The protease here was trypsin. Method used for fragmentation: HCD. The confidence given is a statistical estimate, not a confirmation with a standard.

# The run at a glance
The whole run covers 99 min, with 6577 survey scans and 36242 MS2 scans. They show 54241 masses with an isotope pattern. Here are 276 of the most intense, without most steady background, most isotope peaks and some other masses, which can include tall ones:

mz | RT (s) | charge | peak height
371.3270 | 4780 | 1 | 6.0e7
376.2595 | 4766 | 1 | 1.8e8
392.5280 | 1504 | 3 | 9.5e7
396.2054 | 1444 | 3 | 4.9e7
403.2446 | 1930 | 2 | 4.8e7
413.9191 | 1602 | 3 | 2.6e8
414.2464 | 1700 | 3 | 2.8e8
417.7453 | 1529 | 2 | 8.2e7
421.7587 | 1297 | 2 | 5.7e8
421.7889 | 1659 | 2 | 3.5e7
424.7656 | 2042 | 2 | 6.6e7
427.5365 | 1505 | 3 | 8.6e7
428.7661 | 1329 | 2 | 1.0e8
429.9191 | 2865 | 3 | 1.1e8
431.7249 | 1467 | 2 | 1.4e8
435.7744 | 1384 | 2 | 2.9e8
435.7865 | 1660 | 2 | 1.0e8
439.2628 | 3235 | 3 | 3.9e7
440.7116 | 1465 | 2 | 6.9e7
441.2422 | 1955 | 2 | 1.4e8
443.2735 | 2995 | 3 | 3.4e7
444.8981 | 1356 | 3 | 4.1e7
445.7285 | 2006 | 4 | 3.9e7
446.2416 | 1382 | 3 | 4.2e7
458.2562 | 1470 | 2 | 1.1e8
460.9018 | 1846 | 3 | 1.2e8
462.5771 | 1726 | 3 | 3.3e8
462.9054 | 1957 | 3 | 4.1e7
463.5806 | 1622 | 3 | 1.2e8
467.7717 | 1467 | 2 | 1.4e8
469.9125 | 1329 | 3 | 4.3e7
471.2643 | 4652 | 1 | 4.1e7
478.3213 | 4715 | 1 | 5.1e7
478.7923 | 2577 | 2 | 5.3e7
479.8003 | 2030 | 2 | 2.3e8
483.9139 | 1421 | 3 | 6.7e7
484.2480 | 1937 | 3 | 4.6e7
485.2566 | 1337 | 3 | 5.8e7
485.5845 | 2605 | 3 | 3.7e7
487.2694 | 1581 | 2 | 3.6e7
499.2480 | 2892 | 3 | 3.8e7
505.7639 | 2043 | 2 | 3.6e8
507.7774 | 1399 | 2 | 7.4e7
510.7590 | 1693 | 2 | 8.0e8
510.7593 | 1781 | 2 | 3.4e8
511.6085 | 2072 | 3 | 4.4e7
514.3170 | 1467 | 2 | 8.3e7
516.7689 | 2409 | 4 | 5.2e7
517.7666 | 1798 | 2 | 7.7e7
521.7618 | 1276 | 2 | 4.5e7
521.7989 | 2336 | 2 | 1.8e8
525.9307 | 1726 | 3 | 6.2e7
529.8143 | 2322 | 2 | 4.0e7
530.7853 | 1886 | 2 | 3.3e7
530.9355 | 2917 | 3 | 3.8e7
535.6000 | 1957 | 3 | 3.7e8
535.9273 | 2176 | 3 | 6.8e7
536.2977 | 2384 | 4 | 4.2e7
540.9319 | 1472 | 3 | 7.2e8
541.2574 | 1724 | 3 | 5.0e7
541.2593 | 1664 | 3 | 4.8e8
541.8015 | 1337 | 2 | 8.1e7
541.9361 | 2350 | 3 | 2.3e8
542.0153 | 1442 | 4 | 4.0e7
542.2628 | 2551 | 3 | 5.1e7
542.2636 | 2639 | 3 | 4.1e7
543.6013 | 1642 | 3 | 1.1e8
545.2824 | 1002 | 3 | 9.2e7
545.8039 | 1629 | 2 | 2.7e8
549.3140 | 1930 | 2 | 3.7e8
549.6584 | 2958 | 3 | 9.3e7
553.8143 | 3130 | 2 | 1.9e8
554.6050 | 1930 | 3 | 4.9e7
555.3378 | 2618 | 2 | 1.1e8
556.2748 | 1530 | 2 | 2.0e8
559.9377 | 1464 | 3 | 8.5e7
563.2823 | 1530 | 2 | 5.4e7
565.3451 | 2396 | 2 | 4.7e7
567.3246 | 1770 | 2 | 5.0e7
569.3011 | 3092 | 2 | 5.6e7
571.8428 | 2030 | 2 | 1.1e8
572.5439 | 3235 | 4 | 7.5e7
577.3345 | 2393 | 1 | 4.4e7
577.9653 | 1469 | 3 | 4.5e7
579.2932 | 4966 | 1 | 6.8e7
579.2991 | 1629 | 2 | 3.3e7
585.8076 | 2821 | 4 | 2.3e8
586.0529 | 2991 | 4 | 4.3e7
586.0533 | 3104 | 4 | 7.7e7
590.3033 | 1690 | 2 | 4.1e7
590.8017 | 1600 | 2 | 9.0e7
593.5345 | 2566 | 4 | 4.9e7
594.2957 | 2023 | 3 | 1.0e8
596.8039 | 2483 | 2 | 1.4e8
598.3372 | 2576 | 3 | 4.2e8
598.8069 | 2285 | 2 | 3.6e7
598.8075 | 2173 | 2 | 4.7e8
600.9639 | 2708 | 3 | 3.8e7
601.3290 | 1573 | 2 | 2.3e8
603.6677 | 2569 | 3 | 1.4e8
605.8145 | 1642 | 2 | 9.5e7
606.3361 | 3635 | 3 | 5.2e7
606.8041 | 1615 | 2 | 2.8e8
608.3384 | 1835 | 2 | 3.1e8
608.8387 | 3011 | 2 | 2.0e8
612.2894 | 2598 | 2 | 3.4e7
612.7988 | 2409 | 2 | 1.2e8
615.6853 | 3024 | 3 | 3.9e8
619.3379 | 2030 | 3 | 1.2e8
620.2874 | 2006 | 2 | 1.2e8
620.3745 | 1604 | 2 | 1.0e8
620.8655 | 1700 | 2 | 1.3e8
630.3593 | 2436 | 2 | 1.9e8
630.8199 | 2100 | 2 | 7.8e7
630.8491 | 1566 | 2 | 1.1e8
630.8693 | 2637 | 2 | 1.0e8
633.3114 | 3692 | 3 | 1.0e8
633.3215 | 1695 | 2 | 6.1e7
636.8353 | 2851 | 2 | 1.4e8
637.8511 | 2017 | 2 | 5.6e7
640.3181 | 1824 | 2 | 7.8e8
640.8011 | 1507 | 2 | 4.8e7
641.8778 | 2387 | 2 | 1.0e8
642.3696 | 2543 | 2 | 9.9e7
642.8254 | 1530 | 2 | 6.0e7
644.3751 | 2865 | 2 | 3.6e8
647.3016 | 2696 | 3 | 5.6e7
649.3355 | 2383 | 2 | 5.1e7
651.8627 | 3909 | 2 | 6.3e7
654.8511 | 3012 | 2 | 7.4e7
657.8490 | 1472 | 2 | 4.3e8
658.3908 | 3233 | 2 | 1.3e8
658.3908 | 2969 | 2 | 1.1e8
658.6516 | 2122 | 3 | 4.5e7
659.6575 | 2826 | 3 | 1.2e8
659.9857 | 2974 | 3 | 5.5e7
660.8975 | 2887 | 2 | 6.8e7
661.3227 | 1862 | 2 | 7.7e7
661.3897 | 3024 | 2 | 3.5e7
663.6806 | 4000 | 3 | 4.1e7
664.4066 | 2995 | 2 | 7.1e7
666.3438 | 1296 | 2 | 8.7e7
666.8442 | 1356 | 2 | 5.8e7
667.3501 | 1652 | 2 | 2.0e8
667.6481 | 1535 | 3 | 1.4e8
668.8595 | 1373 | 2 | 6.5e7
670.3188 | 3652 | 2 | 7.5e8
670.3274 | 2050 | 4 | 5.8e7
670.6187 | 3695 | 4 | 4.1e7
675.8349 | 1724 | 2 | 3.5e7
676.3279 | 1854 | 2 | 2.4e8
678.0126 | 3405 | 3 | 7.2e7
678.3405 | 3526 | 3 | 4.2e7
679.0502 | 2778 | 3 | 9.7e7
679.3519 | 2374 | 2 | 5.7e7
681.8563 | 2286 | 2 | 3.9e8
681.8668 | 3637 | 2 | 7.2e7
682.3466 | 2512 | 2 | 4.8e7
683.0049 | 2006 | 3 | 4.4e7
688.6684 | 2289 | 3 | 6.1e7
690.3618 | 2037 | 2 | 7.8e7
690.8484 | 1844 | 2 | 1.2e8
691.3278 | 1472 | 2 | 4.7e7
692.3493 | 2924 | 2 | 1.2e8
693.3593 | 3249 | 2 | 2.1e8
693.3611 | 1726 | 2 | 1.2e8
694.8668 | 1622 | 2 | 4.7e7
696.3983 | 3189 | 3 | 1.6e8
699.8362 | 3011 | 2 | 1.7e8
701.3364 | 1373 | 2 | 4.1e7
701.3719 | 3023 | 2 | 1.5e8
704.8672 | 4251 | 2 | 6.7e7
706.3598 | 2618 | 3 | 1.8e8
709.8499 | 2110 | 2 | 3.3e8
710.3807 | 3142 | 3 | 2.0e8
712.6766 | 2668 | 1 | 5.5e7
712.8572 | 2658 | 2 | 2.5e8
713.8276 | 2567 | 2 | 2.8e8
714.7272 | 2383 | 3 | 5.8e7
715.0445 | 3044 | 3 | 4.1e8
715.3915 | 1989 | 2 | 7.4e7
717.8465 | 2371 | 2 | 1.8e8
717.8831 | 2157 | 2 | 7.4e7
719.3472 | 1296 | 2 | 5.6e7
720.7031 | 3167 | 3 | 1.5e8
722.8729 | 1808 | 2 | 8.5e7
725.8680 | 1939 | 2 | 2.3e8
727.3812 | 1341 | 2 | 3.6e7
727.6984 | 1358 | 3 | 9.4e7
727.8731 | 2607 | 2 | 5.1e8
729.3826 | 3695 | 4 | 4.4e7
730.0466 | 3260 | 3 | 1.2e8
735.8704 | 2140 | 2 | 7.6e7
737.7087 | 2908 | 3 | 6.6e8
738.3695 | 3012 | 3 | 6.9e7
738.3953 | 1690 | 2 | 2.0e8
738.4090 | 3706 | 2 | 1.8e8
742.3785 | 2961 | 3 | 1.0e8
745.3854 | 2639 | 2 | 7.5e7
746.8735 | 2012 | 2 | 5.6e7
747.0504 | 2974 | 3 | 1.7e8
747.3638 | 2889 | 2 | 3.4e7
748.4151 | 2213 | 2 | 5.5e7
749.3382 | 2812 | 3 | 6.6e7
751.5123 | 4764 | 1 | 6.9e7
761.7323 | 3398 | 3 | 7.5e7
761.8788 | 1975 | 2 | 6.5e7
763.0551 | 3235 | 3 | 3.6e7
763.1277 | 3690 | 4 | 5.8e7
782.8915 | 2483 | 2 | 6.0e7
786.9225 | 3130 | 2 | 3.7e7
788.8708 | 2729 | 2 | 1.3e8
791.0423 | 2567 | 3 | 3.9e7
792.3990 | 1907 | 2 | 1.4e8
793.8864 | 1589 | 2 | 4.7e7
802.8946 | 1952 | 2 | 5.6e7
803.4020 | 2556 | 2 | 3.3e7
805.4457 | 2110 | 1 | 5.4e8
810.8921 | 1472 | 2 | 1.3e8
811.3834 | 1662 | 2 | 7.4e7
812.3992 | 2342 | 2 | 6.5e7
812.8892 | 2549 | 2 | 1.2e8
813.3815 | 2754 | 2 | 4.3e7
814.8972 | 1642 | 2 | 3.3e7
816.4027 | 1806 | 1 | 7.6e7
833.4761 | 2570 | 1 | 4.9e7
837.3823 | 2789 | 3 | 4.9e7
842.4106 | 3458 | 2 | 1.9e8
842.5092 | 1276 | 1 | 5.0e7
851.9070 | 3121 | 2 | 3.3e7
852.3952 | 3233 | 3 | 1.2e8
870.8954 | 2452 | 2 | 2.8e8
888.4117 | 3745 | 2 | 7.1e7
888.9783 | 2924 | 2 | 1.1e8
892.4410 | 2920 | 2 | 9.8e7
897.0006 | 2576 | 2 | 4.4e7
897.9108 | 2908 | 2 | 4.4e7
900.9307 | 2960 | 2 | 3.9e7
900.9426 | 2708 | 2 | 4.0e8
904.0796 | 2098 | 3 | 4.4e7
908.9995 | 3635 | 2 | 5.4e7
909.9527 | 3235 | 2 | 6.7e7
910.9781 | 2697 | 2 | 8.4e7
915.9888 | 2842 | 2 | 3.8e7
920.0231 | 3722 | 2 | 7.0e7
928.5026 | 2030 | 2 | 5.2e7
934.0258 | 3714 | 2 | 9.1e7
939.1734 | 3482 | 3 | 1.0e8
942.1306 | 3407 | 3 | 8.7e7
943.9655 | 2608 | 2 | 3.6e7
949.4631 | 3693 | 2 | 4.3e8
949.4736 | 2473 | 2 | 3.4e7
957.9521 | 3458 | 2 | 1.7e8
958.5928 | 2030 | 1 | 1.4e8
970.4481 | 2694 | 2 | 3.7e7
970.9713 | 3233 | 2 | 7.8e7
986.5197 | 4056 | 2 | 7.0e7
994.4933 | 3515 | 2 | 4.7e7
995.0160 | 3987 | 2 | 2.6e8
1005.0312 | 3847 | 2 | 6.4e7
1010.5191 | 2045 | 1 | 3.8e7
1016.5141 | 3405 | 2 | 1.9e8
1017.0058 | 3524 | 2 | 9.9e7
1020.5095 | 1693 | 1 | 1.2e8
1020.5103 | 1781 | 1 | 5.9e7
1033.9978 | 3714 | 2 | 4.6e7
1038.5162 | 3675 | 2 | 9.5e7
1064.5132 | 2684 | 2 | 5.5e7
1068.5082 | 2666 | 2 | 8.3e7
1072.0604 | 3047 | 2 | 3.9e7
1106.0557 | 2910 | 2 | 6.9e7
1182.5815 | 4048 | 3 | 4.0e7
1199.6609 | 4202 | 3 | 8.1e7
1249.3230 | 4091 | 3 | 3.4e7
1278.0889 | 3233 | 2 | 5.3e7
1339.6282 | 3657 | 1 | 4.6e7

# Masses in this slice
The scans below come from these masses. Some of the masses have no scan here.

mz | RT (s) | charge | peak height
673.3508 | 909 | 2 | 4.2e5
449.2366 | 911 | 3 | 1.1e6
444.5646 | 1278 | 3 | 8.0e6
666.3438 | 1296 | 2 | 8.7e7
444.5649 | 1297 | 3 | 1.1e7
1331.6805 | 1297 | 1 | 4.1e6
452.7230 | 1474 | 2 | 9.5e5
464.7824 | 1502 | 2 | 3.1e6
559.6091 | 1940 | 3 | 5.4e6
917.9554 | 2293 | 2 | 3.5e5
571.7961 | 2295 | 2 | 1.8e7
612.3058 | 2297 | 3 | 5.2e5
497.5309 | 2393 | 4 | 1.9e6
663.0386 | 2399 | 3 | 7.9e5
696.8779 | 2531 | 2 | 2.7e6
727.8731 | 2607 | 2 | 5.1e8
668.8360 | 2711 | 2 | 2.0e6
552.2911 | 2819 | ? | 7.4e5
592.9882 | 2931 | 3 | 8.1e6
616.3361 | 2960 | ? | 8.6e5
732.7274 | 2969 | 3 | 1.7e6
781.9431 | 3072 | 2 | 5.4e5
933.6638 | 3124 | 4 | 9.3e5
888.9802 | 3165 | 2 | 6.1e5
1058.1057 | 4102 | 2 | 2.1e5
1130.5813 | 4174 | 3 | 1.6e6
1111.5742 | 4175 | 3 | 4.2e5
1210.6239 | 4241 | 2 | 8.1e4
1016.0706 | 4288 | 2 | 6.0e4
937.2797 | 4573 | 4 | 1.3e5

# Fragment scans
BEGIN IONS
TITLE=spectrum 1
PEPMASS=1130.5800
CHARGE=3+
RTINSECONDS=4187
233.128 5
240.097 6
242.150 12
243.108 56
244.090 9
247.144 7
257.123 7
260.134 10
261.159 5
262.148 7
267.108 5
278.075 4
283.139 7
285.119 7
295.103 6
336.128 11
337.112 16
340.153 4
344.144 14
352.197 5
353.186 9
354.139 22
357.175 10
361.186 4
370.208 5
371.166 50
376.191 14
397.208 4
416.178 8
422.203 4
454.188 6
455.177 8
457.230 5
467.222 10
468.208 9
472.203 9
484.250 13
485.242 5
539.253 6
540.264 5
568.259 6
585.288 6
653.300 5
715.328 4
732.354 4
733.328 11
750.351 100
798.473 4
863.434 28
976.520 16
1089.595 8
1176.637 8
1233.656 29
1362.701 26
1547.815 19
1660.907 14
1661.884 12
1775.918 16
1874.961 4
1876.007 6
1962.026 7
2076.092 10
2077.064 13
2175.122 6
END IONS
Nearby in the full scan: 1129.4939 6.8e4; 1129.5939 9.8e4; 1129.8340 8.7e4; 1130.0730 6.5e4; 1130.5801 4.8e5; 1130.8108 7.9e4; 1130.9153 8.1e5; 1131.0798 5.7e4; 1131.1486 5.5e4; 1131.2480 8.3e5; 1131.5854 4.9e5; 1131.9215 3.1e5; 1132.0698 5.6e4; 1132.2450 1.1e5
Peak identities: y2 +SR (262.148), y3 +N (376.191), y4 +Y (539.253), y5 +N (653.300), y6 +P (750.351), y7 +L (863.434), y8 +L (976.520), y9 +L (1089.595), y10 +S (1176.637), y11 +G (1233.656), y12 +E (1362.701), y13 +K(cam) (1547.815), y14 +L (1660.907), y15 +D (1775.918), y17 +SV (1962.026), y18 +N (2076.092), y19 +V (2175.122), b2 +NQ (243.108), b3 +Q (371.166), b4 +L (484.250), y6-NH3 (733.328), b3-NH3 (354.139), b4-NH3 (467.222), int(QL) (242.150), int(QD) (244.090), int(FV) (247.144), int(QQ) (257.123), int(LF) (261.159), int(DLD) (344.144), int(LQD) (357.175), int(FVN) (361.186), int(QQL) (370.208), int(NSVD) (416.178), int(DLDL) (457.230), int(QDLD) (472.203)
Sequence: NQQLQDLDLFVNSVDLK(cam)EGSLLLPNYNSR
Estimated probability: 45%
Next best: NQQLQDLDIFVNSVDIK(cam)EGSLLLPNYNSR - 45%
The sequence fits with Ile and with Leu.

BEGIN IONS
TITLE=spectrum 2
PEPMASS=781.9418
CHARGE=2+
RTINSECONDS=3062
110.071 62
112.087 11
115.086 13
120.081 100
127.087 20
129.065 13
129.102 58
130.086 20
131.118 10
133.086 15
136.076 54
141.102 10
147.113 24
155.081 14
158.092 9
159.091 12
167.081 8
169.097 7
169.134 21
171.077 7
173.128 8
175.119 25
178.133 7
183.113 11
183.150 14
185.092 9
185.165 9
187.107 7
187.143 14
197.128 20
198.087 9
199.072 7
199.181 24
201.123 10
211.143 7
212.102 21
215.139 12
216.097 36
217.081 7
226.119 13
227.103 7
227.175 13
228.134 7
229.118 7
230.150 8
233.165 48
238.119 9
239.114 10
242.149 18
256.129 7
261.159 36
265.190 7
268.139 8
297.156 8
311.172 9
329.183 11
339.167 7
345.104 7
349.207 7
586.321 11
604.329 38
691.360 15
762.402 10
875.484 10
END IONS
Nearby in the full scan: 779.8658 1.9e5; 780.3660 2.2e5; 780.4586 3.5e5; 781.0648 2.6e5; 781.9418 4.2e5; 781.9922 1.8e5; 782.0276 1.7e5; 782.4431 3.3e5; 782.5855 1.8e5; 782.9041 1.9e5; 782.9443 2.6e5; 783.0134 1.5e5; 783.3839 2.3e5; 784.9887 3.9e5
Peak identities: y1 +K (147.113), y3 +TT (349.207), y6 +PGT (604.329), y7 +S (691.360), y8 +A (762.402), y9 +I (875.484), b2 +FL (261.159), y1-H2O (129.102), y1-NH3 (130.086), y2-H2O (230.150), y6-H2O (586.321), a2 (233.165), int(ASP-H2O) (238.119), int(ASP) (256.129), int(LQS-H2O) (311.172), int(LQS) (329.183), imm(F) (120.081)
Sequence: FLLQSVIASPGTTTK
Estimated probability: 99%
Next best: none close

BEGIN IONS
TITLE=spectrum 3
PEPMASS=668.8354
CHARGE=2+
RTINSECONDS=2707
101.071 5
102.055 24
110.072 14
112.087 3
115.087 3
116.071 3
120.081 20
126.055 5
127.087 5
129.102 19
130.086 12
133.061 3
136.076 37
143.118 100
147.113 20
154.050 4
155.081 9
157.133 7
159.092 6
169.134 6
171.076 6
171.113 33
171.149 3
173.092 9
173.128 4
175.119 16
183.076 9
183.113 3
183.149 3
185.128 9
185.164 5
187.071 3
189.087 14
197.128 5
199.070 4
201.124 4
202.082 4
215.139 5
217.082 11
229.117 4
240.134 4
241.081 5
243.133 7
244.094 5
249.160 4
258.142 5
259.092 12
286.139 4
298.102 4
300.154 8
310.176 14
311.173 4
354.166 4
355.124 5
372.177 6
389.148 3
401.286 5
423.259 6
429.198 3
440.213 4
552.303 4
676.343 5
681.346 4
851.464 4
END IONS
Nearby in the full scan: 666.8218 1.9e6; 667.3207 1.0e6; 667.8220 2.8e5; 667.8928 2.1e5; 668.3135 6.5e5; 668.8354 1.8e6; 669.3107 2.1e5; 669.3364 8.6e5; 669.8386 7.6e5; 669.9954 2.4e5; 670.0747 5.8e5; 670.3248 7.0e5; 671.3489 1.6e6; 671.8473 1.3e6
Peak identities: y1 +K (147.113), y2 +Y (310.176), y3 +L (423.259), y4 +E (552.303), y5 +E (681.346), b2 +GI (171.113), b3 +E (300.154), y1-H2O (129.102), y1-NH3 (130.086), a2 (143.118), int(AD) (187.071), int(IE-CO) (215.139), int(EE-H2O) (241.081), int(IE) (243.133), int(ADG) (244.094), int(EE) (259.092), int(DGI) (286.139), int(IEE-H2O) (354.166), int(IEE) (372.177), int(IEAD) (429.198), imm(E) (102.055), imm(Y) (136.076)
Sequence: GIEADGIEELYK
Estimated probability: 50%
Next best: GIEADGLEELYK - 50%
The sequence fits with Ile and with Leu.

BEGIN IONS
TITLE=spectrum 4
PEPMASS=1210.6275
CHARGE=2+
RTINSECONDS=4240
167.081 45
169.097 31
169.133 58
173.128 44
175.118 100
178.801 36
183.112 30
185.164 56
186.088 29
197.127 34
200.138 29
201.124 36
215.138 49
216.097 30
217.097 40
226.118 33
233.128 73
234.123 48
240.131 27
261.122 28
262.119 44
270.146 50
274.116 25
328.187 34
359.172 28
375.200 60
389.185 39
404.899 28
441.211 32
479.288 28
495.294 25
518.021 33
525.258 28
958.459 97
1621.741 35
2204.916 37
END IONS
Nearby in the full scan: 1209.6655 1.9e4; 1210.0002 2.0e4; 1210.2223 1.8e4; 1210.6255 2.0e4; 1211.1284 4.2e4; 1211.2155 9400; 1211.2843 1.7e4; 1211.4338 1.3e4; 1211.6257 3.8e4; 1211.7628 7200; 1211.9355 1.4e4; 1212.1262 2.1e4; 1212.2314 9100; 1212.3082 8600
Peak identities: nothing assigned
Sequence: no reliable match

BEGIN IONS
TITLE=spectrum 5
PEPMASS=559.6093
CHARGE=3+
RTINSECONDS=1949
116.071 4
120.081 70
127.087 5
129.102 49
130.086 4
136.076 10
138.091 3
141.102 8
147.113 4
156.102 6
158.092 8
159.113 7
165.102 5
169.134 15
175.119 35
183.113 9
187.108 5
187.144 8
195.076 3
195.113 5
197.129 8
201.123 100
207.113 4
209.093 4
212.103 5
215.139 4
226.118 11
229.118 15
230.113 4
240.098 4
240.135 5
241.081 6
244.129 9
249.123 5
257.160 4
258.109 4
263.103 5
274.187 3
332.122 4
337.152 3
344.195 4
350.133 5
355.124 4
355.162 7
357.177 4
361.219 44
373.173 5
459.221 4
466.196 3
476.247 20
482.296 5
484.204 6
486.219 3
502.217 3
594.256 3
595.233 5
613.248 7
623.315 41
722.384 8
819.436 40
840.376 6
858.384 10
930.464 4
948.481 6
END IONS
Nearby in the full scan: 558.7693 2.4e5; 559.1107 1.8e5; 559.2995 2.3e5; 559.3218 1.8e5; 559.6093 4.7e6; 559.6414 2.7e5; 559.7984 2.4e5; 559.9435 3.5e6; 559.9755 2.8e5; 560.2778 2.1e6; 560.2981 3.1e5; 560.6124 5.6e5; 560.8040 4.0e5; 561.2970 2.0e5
Peak identities: y1 +R (175.119), y2 +V (274.187), y3 +S (361.219), y4 +D (476.247), y5 +F (623.315), y6 +V (722.384), y7 +P (819.436), y8 +E (948.481), b2 +DL (229.118), b3 +Q (357.177), b4 +E (486.219), b7 +DKE (858.384), y1-NH3 (158.092), y2-NH3 (257.160), y3-NH3 (344.195), y4-NH3 (459.221), y4-NH3 2+ (230.113), y8-H2O (930.464), b7-H2O (840.376), a2 (201.123), int(SV-CO) (159.113), int(PV-CO) (169.134), int(SV) (187.108), int(PV) (197.129), int(QE-H2O) (240.098), int(DK) (244.129), int(QE) (258.109), int(FD) (263.103), int(FDS-H2O) (332.122), int(FDS) (350.133), int(EDK-H2O) (355.162), int(EDK) (373.173), int(EDKE) (502.217), imm(F) (120.081)
Sequence: DLQEDKEPVFDSVR
Estimated probability: 99%
Next best: none close

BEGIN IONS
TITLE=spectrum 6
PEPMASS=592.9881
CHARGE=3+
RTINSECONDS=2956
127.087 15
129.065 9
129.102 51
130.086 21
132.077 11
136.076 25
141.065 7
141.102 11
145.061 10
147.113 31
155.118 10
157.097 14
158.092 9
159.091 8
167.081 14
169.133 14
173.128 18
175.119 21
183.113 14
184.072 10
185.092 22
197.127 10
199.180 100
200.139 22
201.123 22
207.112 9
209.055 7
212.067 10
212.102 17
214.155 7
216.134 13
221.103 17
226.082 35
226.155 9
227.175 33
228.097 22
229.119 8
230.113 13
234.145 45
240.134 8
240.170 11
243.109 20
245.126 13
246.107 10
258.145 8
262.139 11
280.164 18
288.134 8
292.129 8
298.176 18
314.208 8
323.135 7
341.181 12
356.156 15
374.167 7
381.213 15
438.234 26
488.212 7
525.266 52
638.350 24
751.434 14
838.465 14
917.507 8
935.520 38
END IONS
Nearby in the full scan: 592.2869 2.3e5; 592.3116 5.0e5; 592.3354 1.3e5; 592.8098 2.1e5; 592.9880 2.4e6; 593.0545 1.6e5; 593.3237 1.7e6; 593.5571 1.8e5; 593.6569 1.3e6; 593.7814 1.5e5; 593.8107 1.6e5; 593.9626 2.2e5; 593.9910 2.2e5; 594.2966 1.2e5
Peak identities: y1 +K (147.113), y2 +S (234.145), y3 +F (381.213), y4 +G (438.234), y5 +S (525.266), y6 +L (638.350), y7 +L (751.434), y8 +S (838.465), y9 +P (935.520), b2 +LL (227.175), b3 +S (314.208), y1-H2O (129.102), y1-NH3 (130.086), y2-H2O (216.134), y9-H2O (917.507), a2 (199.180), int(SGT-H2O) (228.097), int(LSG-H2O) (240.134), int(SGT) (246.107), int(LSG) (258.145), int(PSL-H2O) (280.164), int(SGF) (292.129), int(PSL) (298.176), int(SGTQ) (374.167)
Sequence: LLSGTQNQPSLLSGFSK
Estimated probability: 99%
Next best: none close

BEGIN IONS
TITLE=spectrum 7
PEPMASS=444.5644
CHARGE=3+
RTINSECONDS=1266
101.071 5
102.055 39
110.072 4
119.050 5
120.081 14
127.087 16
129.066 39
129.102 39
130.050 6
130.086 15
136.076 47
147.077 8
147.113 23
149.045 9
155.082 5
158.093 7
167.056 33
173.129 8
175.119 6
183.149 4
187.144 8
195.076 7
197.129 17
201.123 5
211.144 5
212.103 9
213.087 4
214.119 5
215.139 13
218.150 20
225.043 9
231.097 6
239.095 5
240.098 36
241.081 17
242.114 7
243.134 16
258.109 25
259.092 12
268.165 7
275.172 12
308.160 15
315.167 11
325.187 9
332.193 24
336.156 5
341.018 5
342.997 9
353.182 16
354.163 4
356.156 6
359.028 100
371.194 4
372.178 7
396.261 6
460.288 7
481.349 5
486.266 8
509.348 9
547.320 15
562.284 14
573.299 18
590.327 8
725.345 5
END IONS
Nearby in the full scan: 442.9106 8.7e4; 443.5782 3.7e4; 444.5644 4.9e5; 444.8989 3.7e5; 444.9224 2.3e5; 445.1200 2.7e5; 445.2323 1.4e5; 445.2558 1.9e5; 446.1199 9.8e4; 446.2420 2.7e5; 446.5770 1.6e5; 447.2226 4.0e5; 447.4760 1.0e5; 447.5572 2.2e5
Peak identities: y1 +K (147.113), y2 +A (218.150), y3 +N (332.193), y5 +SK(carb) (590.327), b2 +EQ (258.109), b3 +I (371.194), y1-H2O (129.102), y1-NH3 (130.086), y2-NH3 (201.123), y3-NH3 (315.167), y4-NH3 (486.266), y5-NH3 (573.299), b2-H2O (240.098), b2-NH3 (241.081), b3-H2O (353.182), b3-NH3 (354.163), a1 (102.055), int(IEE) (372.178), imm(Q) (101.071)
Sequence: EQIEELSK(carb)NAK
Estimated probability: 85%
Next best: anything else - 15%

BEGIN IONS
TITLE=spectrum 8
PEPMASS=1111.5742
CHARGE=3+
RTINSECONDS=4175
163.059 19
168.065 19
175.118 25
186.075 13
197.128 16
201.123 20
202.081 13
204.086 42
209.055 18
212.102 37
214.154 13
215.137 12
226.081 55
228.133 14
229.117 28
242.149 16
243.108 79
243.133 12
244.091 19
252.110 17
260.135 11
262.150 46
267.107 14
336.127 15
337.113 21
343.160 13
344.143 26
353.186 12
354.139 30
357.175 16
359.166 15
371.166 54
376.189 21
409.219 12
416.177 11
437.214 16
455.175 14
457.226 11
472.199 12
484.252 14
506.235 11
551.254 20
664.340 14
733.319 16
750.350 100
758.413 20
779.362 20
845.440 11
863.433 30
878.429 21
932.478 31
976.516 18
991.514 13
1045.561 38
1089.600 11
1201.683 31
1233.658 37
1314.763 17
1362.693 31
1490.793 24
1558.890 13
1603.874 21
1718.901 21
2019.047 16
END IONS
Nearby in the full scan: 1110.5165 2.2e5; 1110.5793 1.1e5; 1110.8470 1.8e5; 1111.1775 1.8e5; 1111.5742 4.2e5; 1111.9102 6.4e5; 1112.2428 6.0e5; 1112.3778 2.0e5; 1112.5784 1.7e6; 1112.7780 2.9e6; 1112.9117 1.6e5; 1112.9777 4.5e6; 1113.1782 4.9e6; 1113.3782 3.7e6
Peak identities: y1 +R (175.118), y2 +S (262.150), y3 +N (376.189), y6 +PNY (750.350), y7 +L (863.433), y8 +L (976.516), y9 +L (1089.600), y11 +GS (1233.658), y12 +E (1362.693), y13 +K (1490.793), y14 +I (1603.874), y15 +D (1718.901), y18 +NSV (2019.047), b2 +NQ (243.108), b3 +Q (371.166), b4 +L (484.252), y3-NH3 (359.166), y6-NH3 (733.319), b2-NH3 (226.081), b3-NH3 (354.139), int(SL) (201.123), int(NS) (202.081), int(PN) (212.102), int(QL-CO) (214.154), int(DL) (229.117), int(QL) (242.149), int(QD) (244.091), int(DLD) (344.143), int(LQD) (357.175), int(NSVD) (416.177), int(DLDI) (457.226), int(QDLD) (472.199)
Sequence: NQQLQDLDIFVNSVDIKEGSLLLPNYNSR
Estimated probability: 75%
Next best: NQQLQDLDLFVNSVDLKEGSLLLPNYNSR - 25%
The sequence fits with Ile and with Leu.

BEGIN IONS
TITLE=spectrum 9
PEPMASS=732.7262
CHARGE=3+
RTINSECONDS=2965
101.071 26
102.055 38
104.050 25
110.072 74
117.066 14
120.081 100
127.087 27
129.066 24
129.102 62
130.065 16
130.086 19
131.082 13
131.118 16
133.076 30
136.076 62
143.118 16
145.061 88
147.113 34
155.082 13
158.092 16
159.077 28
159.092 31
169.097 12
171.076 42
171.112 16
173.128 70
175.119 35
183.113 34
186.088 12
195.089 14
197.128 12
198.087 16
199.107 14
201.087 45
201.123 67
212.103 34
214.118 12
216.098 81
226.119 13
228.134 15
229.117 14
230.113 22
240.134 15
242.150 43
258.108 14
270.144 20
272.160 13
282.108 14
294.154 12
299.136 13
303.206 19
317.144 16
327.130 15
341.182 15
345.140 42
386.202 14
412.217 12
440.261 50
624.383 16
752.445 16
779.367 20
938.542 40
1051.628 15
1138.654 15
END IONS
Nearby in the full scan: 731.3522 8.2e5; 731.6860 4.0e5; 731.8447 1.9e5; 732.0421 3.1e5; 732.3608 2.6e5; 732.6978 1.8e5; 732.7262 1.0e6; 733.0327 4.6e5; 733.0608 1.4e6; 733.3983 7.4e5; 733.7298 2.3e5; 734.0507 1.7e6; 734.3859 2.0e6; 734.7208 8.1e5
Peak identities: y1 +K (147.113), y3 +GV (303.206), y4 +H (440.261), y6 +AL (624.383), y7 +Q (752.445), y9 +SV (938.542), y10 +L (1051.628), y11 +S (1138.654), b2 +SG (145.061), b3 +A (216.098), b4 +E (345.140), y1-H2O (129.102), y1-NH3 (130.086), b3-H2O (198.087), b4-H2O (327.130), a2 (117.066), a4 (317.144), int(ASA-H2O) (212.103), int(ASA) (230.113), int(GAE) (258.108), int(TVA) (272.160), int(HGV) (294.154), int(ANSL) (386.202), imm(Q) (101.071), imm(E) (102.055), imm(H) (110.072)
Sequence: SGAEVTVASAANSLSVQALHGVK
Estimated probability: 99%
Next best: none close

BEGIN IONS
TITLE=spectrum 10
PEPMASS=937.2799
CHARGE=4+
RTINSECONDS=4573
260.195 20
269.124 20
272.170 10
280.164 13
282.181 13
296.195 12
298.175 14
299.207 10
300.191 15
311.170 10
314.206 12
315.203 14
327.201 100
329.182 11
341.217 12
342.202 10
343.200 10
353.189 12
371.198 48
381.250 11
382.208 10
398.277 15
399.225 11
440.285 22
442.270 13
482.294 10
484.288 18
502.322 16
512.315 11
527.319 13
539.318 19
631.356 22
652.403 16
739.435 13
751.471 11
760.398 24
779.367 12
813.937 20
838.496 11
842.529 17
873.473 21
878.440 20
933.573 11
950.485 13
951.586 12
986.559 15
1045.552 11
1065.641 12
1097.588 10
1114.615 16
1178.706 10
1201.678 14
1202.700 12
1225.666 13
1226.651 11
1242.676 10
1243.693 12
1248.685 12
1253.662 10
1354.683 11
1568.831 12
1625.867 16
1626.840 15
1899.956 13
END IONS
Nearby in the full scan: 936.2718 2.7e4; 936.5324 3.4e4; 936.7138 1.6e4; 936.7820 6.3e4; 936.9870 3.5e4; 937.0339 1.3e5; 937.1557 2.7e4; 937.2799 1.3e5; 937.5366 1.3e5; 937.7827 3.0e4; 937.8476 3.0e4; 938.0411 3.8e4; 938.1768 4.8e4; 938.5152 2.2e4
Peak identities: y3 +HSK (371.198), y4 +L (484.288), y5 +F (631.356), y6 +E (760.398), y7 +L (873.473), y8 +L (986.559), y9 +Q (1114.615), y10 +Q (1242.676), y13 +PTQ (1568.831), y14 +G (1625.867), b3 +NIV (327.201), b4 +L (440.285), b5 +S (527.319), b10 (1065.641), b11 +L (1178.706), y3-H2O (353.189), y9-NH3 (1097.588), y10-NH3 (1225.666), a3 (299.207), int(LSP-H2O) (280.164), int(VLS-H2O) (282.181), int(LSL-H2O) (296.195), int(LSP) (298.175), int(VLS) (300.191), int(SLQ-H2O) (311.170), int(LSL) (314.206), int(SLQ) (329.182), int(QLV) (341.217), int(PLSLQ) (539.318), int(PLSLQL) (652.403)
Sequence: NIVLSPLSLQLVLSIIAAGSEGPTQQQLLEFLHSK picked at isotope +2
Estimated probability: 65%
Next best: NIVLSPLSLQLVLSIIAAGSEGPTQ(deam)QQLLEFLHSK picked at isotope +1 - 25%
Either deamidation, or the instrument picked a heavier isotope.

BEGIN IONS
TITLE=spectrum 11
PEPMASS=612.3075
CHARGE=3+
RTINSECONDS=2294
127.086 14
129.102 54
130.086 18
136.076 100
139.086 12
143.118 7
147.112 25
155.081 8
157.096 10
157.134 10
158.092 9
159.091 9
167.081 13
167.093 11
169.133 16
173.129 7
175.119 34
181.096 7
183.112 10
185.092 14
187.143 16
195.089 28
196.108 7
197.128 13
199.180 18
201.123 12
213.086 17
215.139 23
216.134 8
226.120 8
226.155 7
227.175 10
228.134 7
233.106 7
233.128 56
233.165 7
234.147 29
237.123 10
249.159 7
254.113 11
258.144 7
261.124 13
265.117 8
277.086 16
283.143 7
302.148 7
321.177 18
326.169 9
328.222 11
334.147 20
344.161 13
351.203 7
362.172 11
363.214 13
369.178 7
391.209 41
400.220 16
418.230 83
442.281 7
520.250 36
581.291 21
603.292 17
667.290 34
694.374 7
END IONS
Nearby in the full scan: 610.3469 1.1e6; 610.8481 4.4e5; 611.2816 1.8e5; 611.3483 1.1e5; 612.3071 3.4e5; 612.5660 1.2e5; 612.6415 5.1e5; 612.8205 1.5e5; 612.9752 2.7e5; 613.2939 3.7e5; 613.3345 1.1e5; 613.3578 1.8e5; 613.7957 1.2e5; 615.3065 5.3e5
Peak identities: y1 +K (147.112), y2 +S (234.147), y3 +S (321.177), y4 +P (418.230), y5 +Y (581.291), y6 +L (694.374), b2 +HG (195.089), b4 +PV (391.209), b4 2+ (196.108), b5 +E (520.250), b6 +M(ox) (667.290), b6 2+ (334.147), y1-H2O (129.102), y1-NH3 (130.086), y2-H2O (216.134), y4-H2O (400.220), b6-CH4SO (603.292), a2 (167.093), a4 (363.214), int(GP-CO) (127.086), int(GP) (155.081), int(PS-CO) (157.096), int(PS-H2O) (167.081), int(PV-CO) (169.133), int(PS) (185.092), int(TL-CO) (187.143), int(PV) (197.128), int(LL-CO) (199.180), int(TL) (215.139), int(LL) (227.175), int(PY-CO) (233.128), int(YT-CO) (237.123), int(PY) (261.124), int(YT) (265.117), int(EM(ox)) (277.086), int(PVE) (326.169), int(TLL) (328.222), int(PYT-H2O) (344.161), int(PYT) (362.172), imm(Y) (136.076)
Sequence: HGPVEM(ox)PYTLLYPSSK
Estimated probability: 99%
Next best: none close

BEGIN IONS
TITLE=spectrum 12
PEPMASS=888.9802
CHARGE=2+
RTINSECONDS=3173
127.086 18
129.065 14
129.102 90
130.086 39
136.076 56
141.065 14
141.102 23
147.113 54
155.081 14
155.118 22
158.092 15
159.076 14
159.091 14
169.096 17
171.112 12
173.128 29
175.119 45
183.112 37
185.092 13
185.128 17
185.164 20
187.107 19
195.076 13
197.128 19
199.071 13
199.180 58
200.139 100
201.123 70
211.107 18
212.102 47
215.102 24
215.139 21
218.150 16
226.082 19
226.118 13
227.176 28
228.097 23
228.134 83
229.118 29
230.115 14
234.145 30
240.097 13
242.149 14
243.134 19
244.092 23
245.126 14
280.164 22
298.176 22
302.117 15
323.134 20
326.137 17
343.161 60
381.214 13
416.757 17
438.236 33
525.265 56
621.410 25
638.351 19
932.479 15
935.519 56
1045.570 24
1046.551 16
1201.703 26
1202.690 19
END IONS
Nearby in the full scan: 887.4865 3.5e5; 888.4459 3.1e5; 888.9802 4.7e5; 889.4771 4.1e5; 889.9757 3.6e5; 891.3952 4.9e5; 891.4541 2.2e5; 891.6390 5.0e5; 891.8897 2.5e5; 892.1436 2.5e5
The same neutral mass as scan 6, at another charge, but 4 min later. Shared peaks include scan 6's b2, y1, y2, y3, y4, y5, y6 and y9.
Peak identities: y1 +K (147.113), y2 +S (234.145), y3 +F (381.214), y4 +G (438.236), y5 +S (525.265), y6 +L (638.351), y9 +PSL (935.519), b2 +LL (227.176), y1-H2O (129.102), y1-NH3 (130.086), y10-H2O (1045.570), y10-NH3 (1046.551), a2 (199.180), int(PSL-H2O) (280.164), int(PSL) (298.176)
Sequence: LLSGTQNQPSLLSGFSK
Estimated probability: 99%
Next best: none close

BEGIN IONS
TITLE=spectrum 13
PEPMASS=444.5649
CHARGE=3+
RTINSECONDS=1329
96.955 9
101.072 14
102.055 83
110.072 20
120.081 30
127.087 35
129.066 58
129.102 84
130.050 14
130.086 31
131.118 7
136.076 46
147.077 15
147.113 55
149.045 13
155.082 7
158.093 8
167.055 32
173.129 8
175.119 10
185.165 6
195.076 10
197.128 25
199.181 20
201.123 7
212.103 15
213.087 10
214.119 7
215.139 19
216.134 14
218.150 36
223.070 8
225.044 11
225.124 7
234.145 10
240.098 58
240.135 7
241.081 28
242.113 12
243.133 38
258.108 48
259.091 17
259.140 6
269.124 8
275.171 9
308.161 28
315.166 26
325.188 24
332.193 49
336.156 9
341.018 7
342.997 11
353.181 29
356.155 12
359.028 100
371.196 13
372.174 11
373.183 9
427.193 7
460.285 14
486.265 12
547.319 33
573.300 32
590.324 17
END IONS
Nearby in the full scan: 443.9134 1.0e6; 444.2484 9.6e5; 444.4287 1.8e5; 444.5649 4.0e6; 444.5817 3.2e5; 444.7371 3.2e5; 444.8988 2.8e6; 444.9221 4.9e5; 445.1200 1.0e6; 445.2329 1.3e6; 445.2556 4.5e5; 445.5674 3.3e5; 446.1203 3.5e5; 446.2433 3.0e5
The same precursor as scan 7. Shared peaks include that scan's b2, b3, y1, y2, y3 and y5.
Peak identities: y1 +K (147.113), y2 +A (218.150), y3 +N (332.193), y5 +SK(carb) (590.324), b2 +EQ (258.108), b3 +I (371.196), y1-H2O (129.102), y1-NH3 (130.086), y2-NH3 (201.123), y3-NH3 (315.166), y4-NH3 (486.265), y5-NH3 (573.300), b2-H2O (240.098), b2-NH3 (241.081), b3-H2O (353.181), a1 (102.055), int(IEE) (372.174), int(SK(carb)N) (373.183), imm(Q) (101.072)
Sequence: EQIEELSK(carb)NAK
Estimated probability: 90%
Next best: none close

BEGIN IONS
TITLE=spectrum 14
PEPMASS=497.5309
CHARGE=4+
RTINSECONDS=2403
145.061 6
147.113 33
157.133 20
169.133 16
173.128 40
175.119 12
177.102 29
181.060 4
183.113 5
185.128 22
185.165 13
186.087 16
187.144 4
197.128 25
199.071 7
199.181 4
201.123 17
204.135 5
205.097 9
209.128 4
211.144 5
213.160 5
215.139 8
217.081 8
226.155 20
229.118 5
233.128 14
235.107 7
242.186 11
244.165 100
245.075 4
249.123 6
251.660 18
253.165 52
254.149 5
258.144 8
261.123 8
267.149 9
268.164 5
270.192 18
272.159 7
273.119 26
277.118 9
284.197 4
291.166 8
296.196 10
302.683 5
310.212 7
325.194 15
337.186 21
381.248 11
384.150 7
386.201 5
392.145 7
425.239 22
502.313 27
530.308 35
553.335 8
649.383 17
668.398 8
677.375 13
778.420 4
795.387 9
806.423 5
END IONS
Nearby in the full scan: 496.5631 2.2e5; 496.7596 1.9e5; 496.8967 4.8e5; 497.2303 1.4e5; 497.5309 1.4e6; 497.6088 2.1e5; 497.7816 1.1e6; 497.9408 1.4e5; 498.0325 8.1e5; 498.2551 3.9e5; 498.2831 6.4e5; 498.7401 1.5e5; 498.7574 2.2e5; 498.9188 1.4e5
Peak identities: y1 +K (147.113), y2 +P (244.165), y6 (668.398), b2 +LR (270.192), b4 +PY (530.308), b5 +F (677.375), b6 +E (806.423), y2-H2O (226.155), y5-H2O (553.335), b2-NH3 (253.165), b3-H2O 2+ (175.119), a4 (502.313), a5 (649.383), a6 (778.420), int(SGQ) (273.119), int(PVL) (310.212), int(SGQL) (386.201), int(PVLD) (425.239)
Sequence: LRPYFESGQLKPVLDPK
Estimated probability: 90%
Next best: none close

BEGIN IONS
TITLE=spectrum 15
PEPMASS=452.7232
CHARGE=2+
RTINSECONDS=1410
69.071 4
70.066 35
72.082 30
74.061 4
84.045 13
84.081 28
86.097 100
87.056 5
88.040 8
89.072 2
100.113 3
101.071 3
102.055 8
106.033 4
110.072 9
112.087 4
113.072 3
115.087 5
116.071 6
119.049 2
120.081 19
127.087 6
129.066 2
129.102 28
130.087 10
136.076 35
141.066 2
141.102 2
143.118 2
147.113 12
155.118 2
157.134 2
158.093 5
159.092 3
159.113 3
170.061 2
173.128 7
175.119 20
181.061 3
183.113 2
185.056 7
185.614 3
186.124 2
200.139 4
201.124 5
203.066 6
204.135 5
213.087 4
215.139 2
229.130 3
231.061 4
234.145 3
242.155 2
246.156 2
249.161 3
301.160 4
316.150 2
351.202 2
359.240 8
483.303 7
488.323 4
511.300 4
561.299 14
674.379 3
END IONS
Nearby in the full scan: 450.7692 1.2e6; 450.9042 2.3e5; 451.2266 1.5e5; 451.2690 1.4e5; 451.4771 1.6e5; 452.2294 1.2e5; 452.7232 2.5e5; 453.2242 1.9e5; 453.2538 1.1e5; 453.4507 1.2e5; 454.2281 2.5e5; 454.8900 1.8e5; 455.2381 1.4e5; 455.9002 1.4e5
Peak identities: y1 +R (175.119), y2 +A (246.156), y3 +I (359.240), y5 +SD (561.299), y6 +I (674.379), b2 +DD (231.061), y1-NH3 (158.093), y2-NH3 (229.130), a1 (88.040), a2 (203.066), a3 (316.150), imm(L/I) (86.097), imm(R-NH3) (112.087)
Sequence: DDISDIAR
Estimated probability: 95%
Next best: none close

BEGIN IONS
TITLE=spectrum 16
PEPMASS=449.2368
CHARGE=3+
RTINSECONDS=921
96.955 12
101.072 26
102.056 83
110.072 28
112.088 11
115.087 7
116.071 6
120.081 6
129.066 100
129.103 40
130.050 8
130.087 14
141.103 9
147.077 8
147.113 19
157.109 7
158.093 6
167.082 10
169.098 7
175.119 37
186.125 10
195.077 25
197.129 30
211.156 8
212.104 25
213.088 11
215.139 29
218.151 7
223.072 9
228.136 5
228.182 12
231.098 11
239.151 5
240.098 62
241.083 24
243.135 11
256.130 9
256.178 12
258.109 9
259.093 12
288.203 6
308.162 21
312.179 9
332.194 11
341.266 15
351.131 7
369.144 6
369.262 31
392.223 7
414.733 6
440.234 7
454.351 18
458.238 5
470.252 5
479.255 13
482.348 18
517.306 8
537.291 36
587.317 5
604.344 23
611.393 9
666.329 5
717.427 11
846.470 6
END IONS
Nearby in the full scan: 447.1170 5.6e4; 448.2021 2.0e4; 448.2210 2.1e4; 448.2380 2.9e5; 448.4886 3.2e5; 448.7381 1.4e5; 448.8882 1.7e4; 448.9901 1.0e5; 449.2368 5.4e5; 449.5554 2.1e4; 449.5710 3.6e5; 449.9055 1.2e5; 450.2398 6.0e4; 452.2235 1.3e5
Relative to scan 13, the neutral mass is about 14.02 Da heavier. Shared peaks include that scan's b2, y1, y2 and y3. Shifted by that mass: scan 13's y5 to 604.344.
Peak identities: y1 +K (147.113), y2 +A (218.151), y3 +N (332.194), y4 +K(cam) (517.306), y5 +S (604.344), y6 +L (717.427), y7 +E (846.470), b2 +EQ (258.109), y1-H2O (129.103), y1-NH3 (130.087), y5-NH3 (587.317), y7-H2O 2+ (414.733), y8-H2O 2+ (479.255), b2-H2O (240.098), b2-NH3 (241.083), a1 (102.056), int(SK(cam)NA) (458.238), imm(Q) (101.072)
Sequence: EQIEELSK(cam)NAK
Estimated probability: 90%
Next best: none close

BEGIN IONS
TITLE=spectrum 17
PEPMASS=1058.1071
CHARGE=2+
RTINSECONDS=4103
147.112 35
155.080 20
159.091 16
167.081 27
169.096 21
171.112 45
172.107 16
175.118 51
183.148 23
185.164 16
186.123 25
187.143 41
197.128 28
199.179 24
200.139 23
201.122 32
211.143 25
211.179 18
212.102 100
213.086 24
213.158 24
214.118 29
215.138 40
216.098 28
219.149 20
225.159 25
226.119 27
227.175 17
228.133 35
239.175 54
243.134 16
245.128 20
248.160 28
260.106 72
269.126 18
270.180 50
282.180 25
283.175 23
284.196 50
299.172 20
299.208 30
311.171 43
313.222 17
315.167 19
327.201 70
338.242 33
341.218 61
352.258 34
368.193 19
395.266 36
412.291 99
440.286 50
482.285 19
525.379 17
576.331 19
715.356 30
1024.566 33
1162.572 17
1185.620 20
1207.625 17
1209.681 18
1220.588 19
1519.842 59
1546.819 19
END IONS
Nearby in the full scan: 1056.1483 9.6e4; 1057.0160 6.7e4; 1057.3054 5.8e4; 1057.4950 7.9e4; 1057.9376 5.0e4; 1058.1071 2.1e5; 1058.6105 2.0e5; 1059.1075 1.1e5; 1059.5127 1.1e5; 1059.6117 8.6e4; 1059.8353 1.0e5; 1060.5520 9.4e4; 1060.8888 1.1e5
Peak identities: nothing assigned
Sequence: none found

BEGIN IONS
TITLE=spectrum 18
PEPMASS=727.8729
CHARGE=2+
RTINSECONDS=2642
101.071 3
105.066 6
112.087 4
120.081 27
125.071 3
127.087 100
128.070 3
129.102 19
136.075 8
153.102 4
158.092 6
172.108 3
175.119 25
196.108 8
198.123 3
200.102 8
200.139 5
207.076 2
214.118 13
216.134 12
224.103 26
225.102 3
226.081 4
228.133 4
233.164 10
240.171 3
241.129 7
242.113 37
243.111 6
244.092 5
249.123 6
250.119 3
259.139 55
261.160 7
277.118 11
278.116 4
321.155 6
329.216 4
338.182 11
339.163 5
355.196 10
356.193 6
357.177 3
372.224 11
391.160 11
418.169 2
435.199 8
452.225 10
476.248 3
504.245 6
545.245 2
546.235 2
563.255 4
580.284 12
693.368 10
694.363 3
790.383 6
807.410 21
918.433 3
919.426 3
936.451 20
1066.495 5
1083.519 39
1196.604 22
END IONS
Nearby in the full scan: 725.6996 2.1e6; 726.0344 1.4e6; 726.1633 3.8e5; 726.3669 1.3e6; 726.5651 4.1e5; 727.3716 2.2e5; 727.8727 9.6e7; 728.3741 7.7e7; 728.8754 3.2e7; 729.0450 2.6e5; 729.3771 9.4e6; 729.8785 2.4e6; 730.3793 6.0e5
Peak identities: y1 +R (175.119), y2 +Y (338.182), y3 +N (452.225), y4 +Q (580.284), y5 +L (693.368), y6 +N (807.410), y7 +E (936.451), y8 +F (1083.519), y9 +I (1196.604), b2 +SK(carb) (259.139), b3 +I (372.224), y1-NH3 (158.092), y2-NH3 (321.155), y3-NH3 (435.199), y4-NH3 (563.255), y6-NH3 (790.383), y7-H2O (918.433), y7-NH3 (919.426), y8-NH3 (1066.495), b2-H2O (241.129), b2-NH3 (242.113), b3-NH3 (355.196), int(NL-CO) (200.139), int(EN-H2O) (226.081), int(NL) (228.133), int(IF-CO) (233.164), int(QN) (243.111), int(EN) (244.092), int(FE-CO) (249.123), int(IF) (261.160), int(FE) (277.118), int(NLQ) (356.193), int(ENL) (357.177), int(FEN) (391.160), int(IFEN) (504.245), imm(Q) (101.071), imm(R-NH3) (112.087), imm(F) (120.081), imm(Y) (136.075)
Sequence: SK(carb)IFENLQNYR
Estimated probability: 80%
Next best: (carb)-SKIFENLQNYR - 5%
The fragments leave the site open.

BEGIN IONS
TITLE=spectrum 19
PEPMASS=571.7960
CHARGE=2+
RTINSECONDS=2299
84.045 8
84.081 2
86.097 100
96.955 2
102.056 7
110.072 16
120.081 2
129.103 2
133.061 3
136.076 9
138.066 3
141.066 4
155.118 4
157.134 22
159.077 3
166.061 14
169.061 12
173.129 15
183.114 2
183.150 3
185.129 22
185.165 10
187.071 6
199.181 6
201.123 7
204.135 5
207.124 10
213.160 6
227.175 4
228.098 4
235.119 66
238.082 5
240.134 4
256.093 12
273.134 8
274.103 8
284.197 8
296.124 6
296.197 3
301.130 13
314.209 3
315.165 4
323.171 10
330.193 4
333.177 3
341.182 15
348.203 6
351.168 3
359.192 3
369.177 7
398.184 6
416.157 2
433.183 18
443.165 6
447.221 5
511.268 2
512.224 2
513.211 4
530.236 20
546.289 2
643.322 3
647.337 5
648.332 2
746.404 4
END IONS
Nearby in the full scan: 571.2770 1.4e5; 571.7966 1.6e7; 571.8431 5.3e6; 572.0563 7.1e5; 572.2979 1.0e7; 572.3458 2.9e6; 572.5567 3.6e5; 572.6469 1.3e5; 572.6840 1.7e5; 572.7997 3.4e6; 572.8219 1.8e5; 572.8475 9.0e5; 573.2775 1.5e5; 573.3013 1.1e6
Peak identities: y1 +N (133.061), y2 +Y (296.124), y3 +H (433.183), y4 +P (530.236), y5 +L (643.322), b2 +EG (187.071), b3 +S (274.103), y3-NH3 (416.157), y4-H2O (512.224), y4-NH3 (513.211), b2-H2O (169.061), b3-H2O (256.093), b4-H2O (369.177), a1 (102.056), a2 (159.077), int(SL-CO) (173.129), int(SL-H2O) (183.114), int(LL-CO) (199.181), int(SL) (201.123), int(PH-CO) (207.124), int(LL) (227.175), int(PH) (235.119), int(HY-CO) (273.134), int(SLL-H2O) (296.197), int(HY) (301.130), int(SLL) (314.209), int(LPH) (348.203), int(PHY) (398.184), int(LPHY) (511.268), imm(E-H2O) (84.045), imm(L/I) (86.097), imm(H) (110.072), imm(Y) (136.076)
Sequence: EGSLLLPHYN
Estimated probability: 50%
Next best: EGSILLPHYN - 50%
The sequence fits with Ile and with Leu.

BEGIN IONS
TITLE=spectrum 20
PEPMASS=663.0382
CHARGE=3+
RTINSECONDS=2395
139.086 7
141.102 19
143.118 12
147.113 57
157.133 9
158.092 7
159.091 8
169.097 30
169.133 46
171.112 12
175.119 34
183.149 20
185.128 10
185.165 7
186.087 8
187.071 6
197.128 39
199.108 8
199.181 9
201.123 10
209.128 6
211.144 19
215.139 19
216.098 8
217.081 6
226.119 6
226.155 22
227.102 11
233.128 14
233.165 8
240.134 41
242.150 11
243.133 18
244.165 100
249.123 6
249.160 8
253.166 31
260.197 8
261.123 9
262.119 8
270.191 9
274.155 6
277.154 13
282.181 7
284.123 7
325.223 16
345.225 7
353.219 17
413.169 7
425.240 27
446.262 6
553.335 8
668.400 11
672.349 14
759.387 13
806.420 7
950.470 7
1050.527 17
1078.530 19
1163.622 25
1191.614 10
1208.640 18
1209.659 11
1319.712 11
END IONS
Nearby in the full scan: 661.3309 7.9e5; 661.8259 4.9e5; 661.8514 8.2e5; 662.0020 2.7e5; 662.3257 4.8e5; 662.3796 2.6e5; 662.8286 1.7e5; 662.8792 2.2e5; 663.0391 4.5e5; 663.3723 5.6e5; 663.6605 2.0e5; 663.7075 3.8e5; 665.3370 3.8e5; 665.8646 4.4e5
The same neutral mass as scan 14, at another charge and at about the same time. Recurring here: that scan's b2, b6, y1, y2 and y6.
Peak identities: y1 +K (147.113), y2 +P (244.165), y6 (668.400), b2 +LR (270.191), b6 (806.420), b8 +SG (950.470), b9 +Q (1078.530), b10 +L (1191.614), b11 +K (1319.712), y2-H2O (226.155), y5-H2O (553.335), b2-NH3 (253.166), b3-H2O 2+ (175.119), a10 (1163.622), int(KPV) (325.223), int(PVLD) (425.240)
Sequence: LRPYFESGQLKPVLDPK
Estimated probability: 99%
Next best: none close

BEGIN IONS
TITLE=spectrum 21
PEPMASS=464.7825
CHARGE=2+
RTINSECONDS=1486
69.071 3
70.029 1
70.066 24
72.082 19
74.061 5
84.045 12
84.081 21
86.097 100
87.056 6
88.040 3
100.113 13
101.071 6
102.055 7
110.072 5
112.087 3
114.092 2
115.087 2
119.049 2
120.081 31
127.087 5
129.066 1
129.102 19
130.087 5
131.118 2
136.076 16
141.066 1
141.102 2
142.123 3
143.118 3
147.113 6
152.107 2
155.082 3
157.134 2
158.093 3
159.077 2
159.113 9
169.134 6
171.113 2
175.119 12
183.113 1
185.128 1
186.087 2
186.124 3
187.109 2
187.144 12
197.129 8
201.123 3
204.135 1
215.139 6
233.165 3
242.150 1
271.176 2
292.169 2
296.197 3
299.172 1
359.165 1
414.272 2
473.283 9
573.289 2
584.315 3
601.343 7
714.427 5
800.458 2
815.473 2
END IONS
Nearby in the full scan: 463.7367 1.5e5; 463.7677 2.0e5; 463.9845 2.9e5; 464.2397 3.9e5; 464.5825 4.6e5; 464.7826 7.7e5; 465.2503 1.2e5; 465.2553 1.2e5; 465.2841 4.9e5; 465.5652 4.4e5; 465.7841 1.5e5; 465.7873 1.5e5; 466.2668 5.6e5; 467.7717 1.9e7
Peak identities: y1 +R (175.119), y5 (473.283), y6 +Q (601.343), y7 +I (714.427), y8 +T (815.473), b2 +LT (215.139), y1-NH3 (158.093), y2-NH3 (271.176), y6-NH3 (584.315), b2-H2O (197.129), a2 (187.144), int(GAG) (186.087), int(AGL) (242.150), int(IQG) (299.172), imm(T) (74.061), imm(Q-NH3) (84.045), imm(L/I) (86.097), imm(Q) (101.071), imm(R-NH3) (112.087)
Sequence: LTIQGAGLR
Estimated probability: 99%
Next best: none close

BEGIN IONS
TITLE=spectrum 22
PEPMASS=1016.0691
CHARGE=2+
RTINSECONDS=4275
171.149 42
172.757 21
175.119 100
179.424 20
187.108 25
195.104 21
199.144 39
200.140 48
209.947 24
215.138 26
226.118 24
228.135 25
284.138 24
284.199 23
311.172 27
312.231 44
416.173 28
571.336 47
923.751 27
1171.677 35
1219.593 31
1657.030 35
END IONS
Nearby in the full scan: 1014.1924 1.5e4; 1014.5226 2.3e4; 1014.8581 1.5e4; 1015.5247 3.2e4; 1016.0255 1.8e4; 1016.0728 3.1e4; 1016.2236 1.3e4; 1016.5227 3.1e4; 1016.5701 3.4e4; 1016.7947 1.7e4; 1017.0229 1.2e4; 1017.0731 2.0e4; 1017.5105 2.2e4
Peak identities: y1 +R (175.119), y4 +PWL (571.336), b2 +VV (199.144), b3 +L (312.231), a2 (171.149), int(GGL) (228.135), int(VLA) (284.199)
Sequence: VVLAYSGGLDTSVVVPWLR
Estimated probability: 60%
Next best: anything else - 40%

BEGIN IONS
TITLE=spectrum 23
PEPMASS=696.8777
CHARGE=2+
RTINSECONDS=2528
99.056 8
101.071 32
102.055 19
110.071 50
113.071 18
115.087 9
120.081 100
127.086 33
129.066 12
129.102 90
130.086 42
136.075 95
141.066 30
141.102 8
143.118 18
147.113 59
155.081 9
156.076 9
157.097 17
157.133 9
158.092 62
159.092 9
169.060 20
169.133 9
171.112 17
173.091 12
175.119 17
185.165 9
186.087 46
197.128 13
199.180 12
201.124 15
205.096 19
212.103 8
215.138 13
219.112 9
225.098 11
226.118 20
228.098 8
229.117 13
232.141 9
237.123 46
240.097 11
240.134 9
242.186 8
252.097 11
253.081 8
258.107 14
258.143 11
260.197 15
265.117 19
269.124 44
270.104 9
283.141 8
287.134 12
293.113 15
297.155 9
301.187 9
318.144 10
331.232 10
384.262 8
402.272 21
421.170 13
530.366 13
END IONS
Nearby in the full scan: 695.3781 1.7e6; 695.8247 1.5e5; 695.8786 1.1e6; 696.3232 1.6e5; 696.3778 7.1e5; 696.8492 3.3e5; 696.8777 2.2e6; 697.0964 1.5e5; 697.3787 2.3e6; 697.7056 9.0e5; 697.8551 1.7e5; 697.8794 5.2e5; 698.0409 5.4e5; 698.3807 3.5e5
Peak identities: y1 +K (147.113), y2 +I (260.197), y3 +A (331.232), y4 +A (402.272), b2 +NA (186.087), b3 +T (287.134), y1-H2O (129.102), y1-NH3 (130.086), y2-H2O (242.186), y4-H2O (384.262), b2-NH3 (169.060), b3-H2O (269.124), b3-NH3 (270.104), a2 (158.092), int(YEQ) (421.170), imm(Q) (101.071), imm(E) (102.055), imm(Y) (136.075)
Sequence: NATYEQIK(carb)AAIK
Estimated probability: 60%
Next best: anything else - 40%

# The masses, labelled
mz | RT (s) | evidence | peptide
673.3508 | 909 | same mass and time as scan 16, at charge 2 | EQIEELSK(cam)NAK
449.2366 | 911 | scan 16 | EQIEELSK(cam)NAK
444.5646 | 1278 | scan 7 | EQIEELSK(carb)NAK
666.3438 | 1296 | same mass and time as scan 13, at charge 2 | EQIEELSK(carb)NAK
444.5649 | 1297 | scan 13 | EQIEELSK(carb)NAK
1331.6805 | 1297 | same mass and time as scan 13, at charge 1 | EQIEELSK(carb)NAK
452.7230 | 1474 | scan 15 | DDISDIAR
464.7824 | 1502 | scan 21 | LTIQGAGLR
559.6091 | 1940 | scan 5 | DLQEDKEPVFDSVR
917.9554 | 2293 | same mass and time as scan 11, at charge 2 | HGPVEM(ox)PYTLLYPSSK
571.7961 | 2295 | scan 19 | EGSLLLPHYN (I or L uncertain)
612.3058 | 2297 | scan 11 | HGPVEM(ox)PYTLLYPSSK
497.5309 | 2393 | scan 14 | LRPYFESGQLKPVLDPK
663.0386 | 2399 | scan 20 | LRPYFESGQLKPVLDPK
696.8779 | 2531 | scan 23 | NATYEQIK(carb)AAIK (uncertain)
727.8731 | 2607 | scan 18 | SK(carb)IFENLQNYR (site uncertain)
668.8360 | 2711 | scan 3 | GIEADGIEELYK (I or L uncertain)
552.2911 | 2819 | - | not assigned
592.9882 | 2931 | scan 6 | LLSGTQNQPSLLSGFSK
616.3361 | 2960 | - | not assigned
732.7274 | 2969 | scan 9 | SGAEVTVASAANSLSVQALHGVK
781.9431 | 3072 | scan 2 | FLLQSVIASPGTTTK
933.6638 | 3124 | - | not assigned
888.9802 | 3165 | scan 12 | LLSGTQNQPSLLSGFSK
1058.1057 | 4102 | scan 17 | not assigned
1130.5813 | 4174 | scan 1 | NQQLQDLDLFVNSVDLK(cam)EGSLLLPNYNSR (I or L uncertain)
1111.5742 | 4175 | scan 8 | NQQLQDLDIFVNSVDIKEGSLLLPNYNSR (I or L uncertain)
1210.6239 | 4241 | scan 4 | not assigned
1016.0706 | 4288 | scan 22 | VVLAYSGGLDTSVVVPWLR (uncertain)
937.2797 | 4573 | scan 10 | NIVLSPLSLQLVLSIIAAGSEGPTQQQLLEFLHSK picked at isotope +2 (uncertain)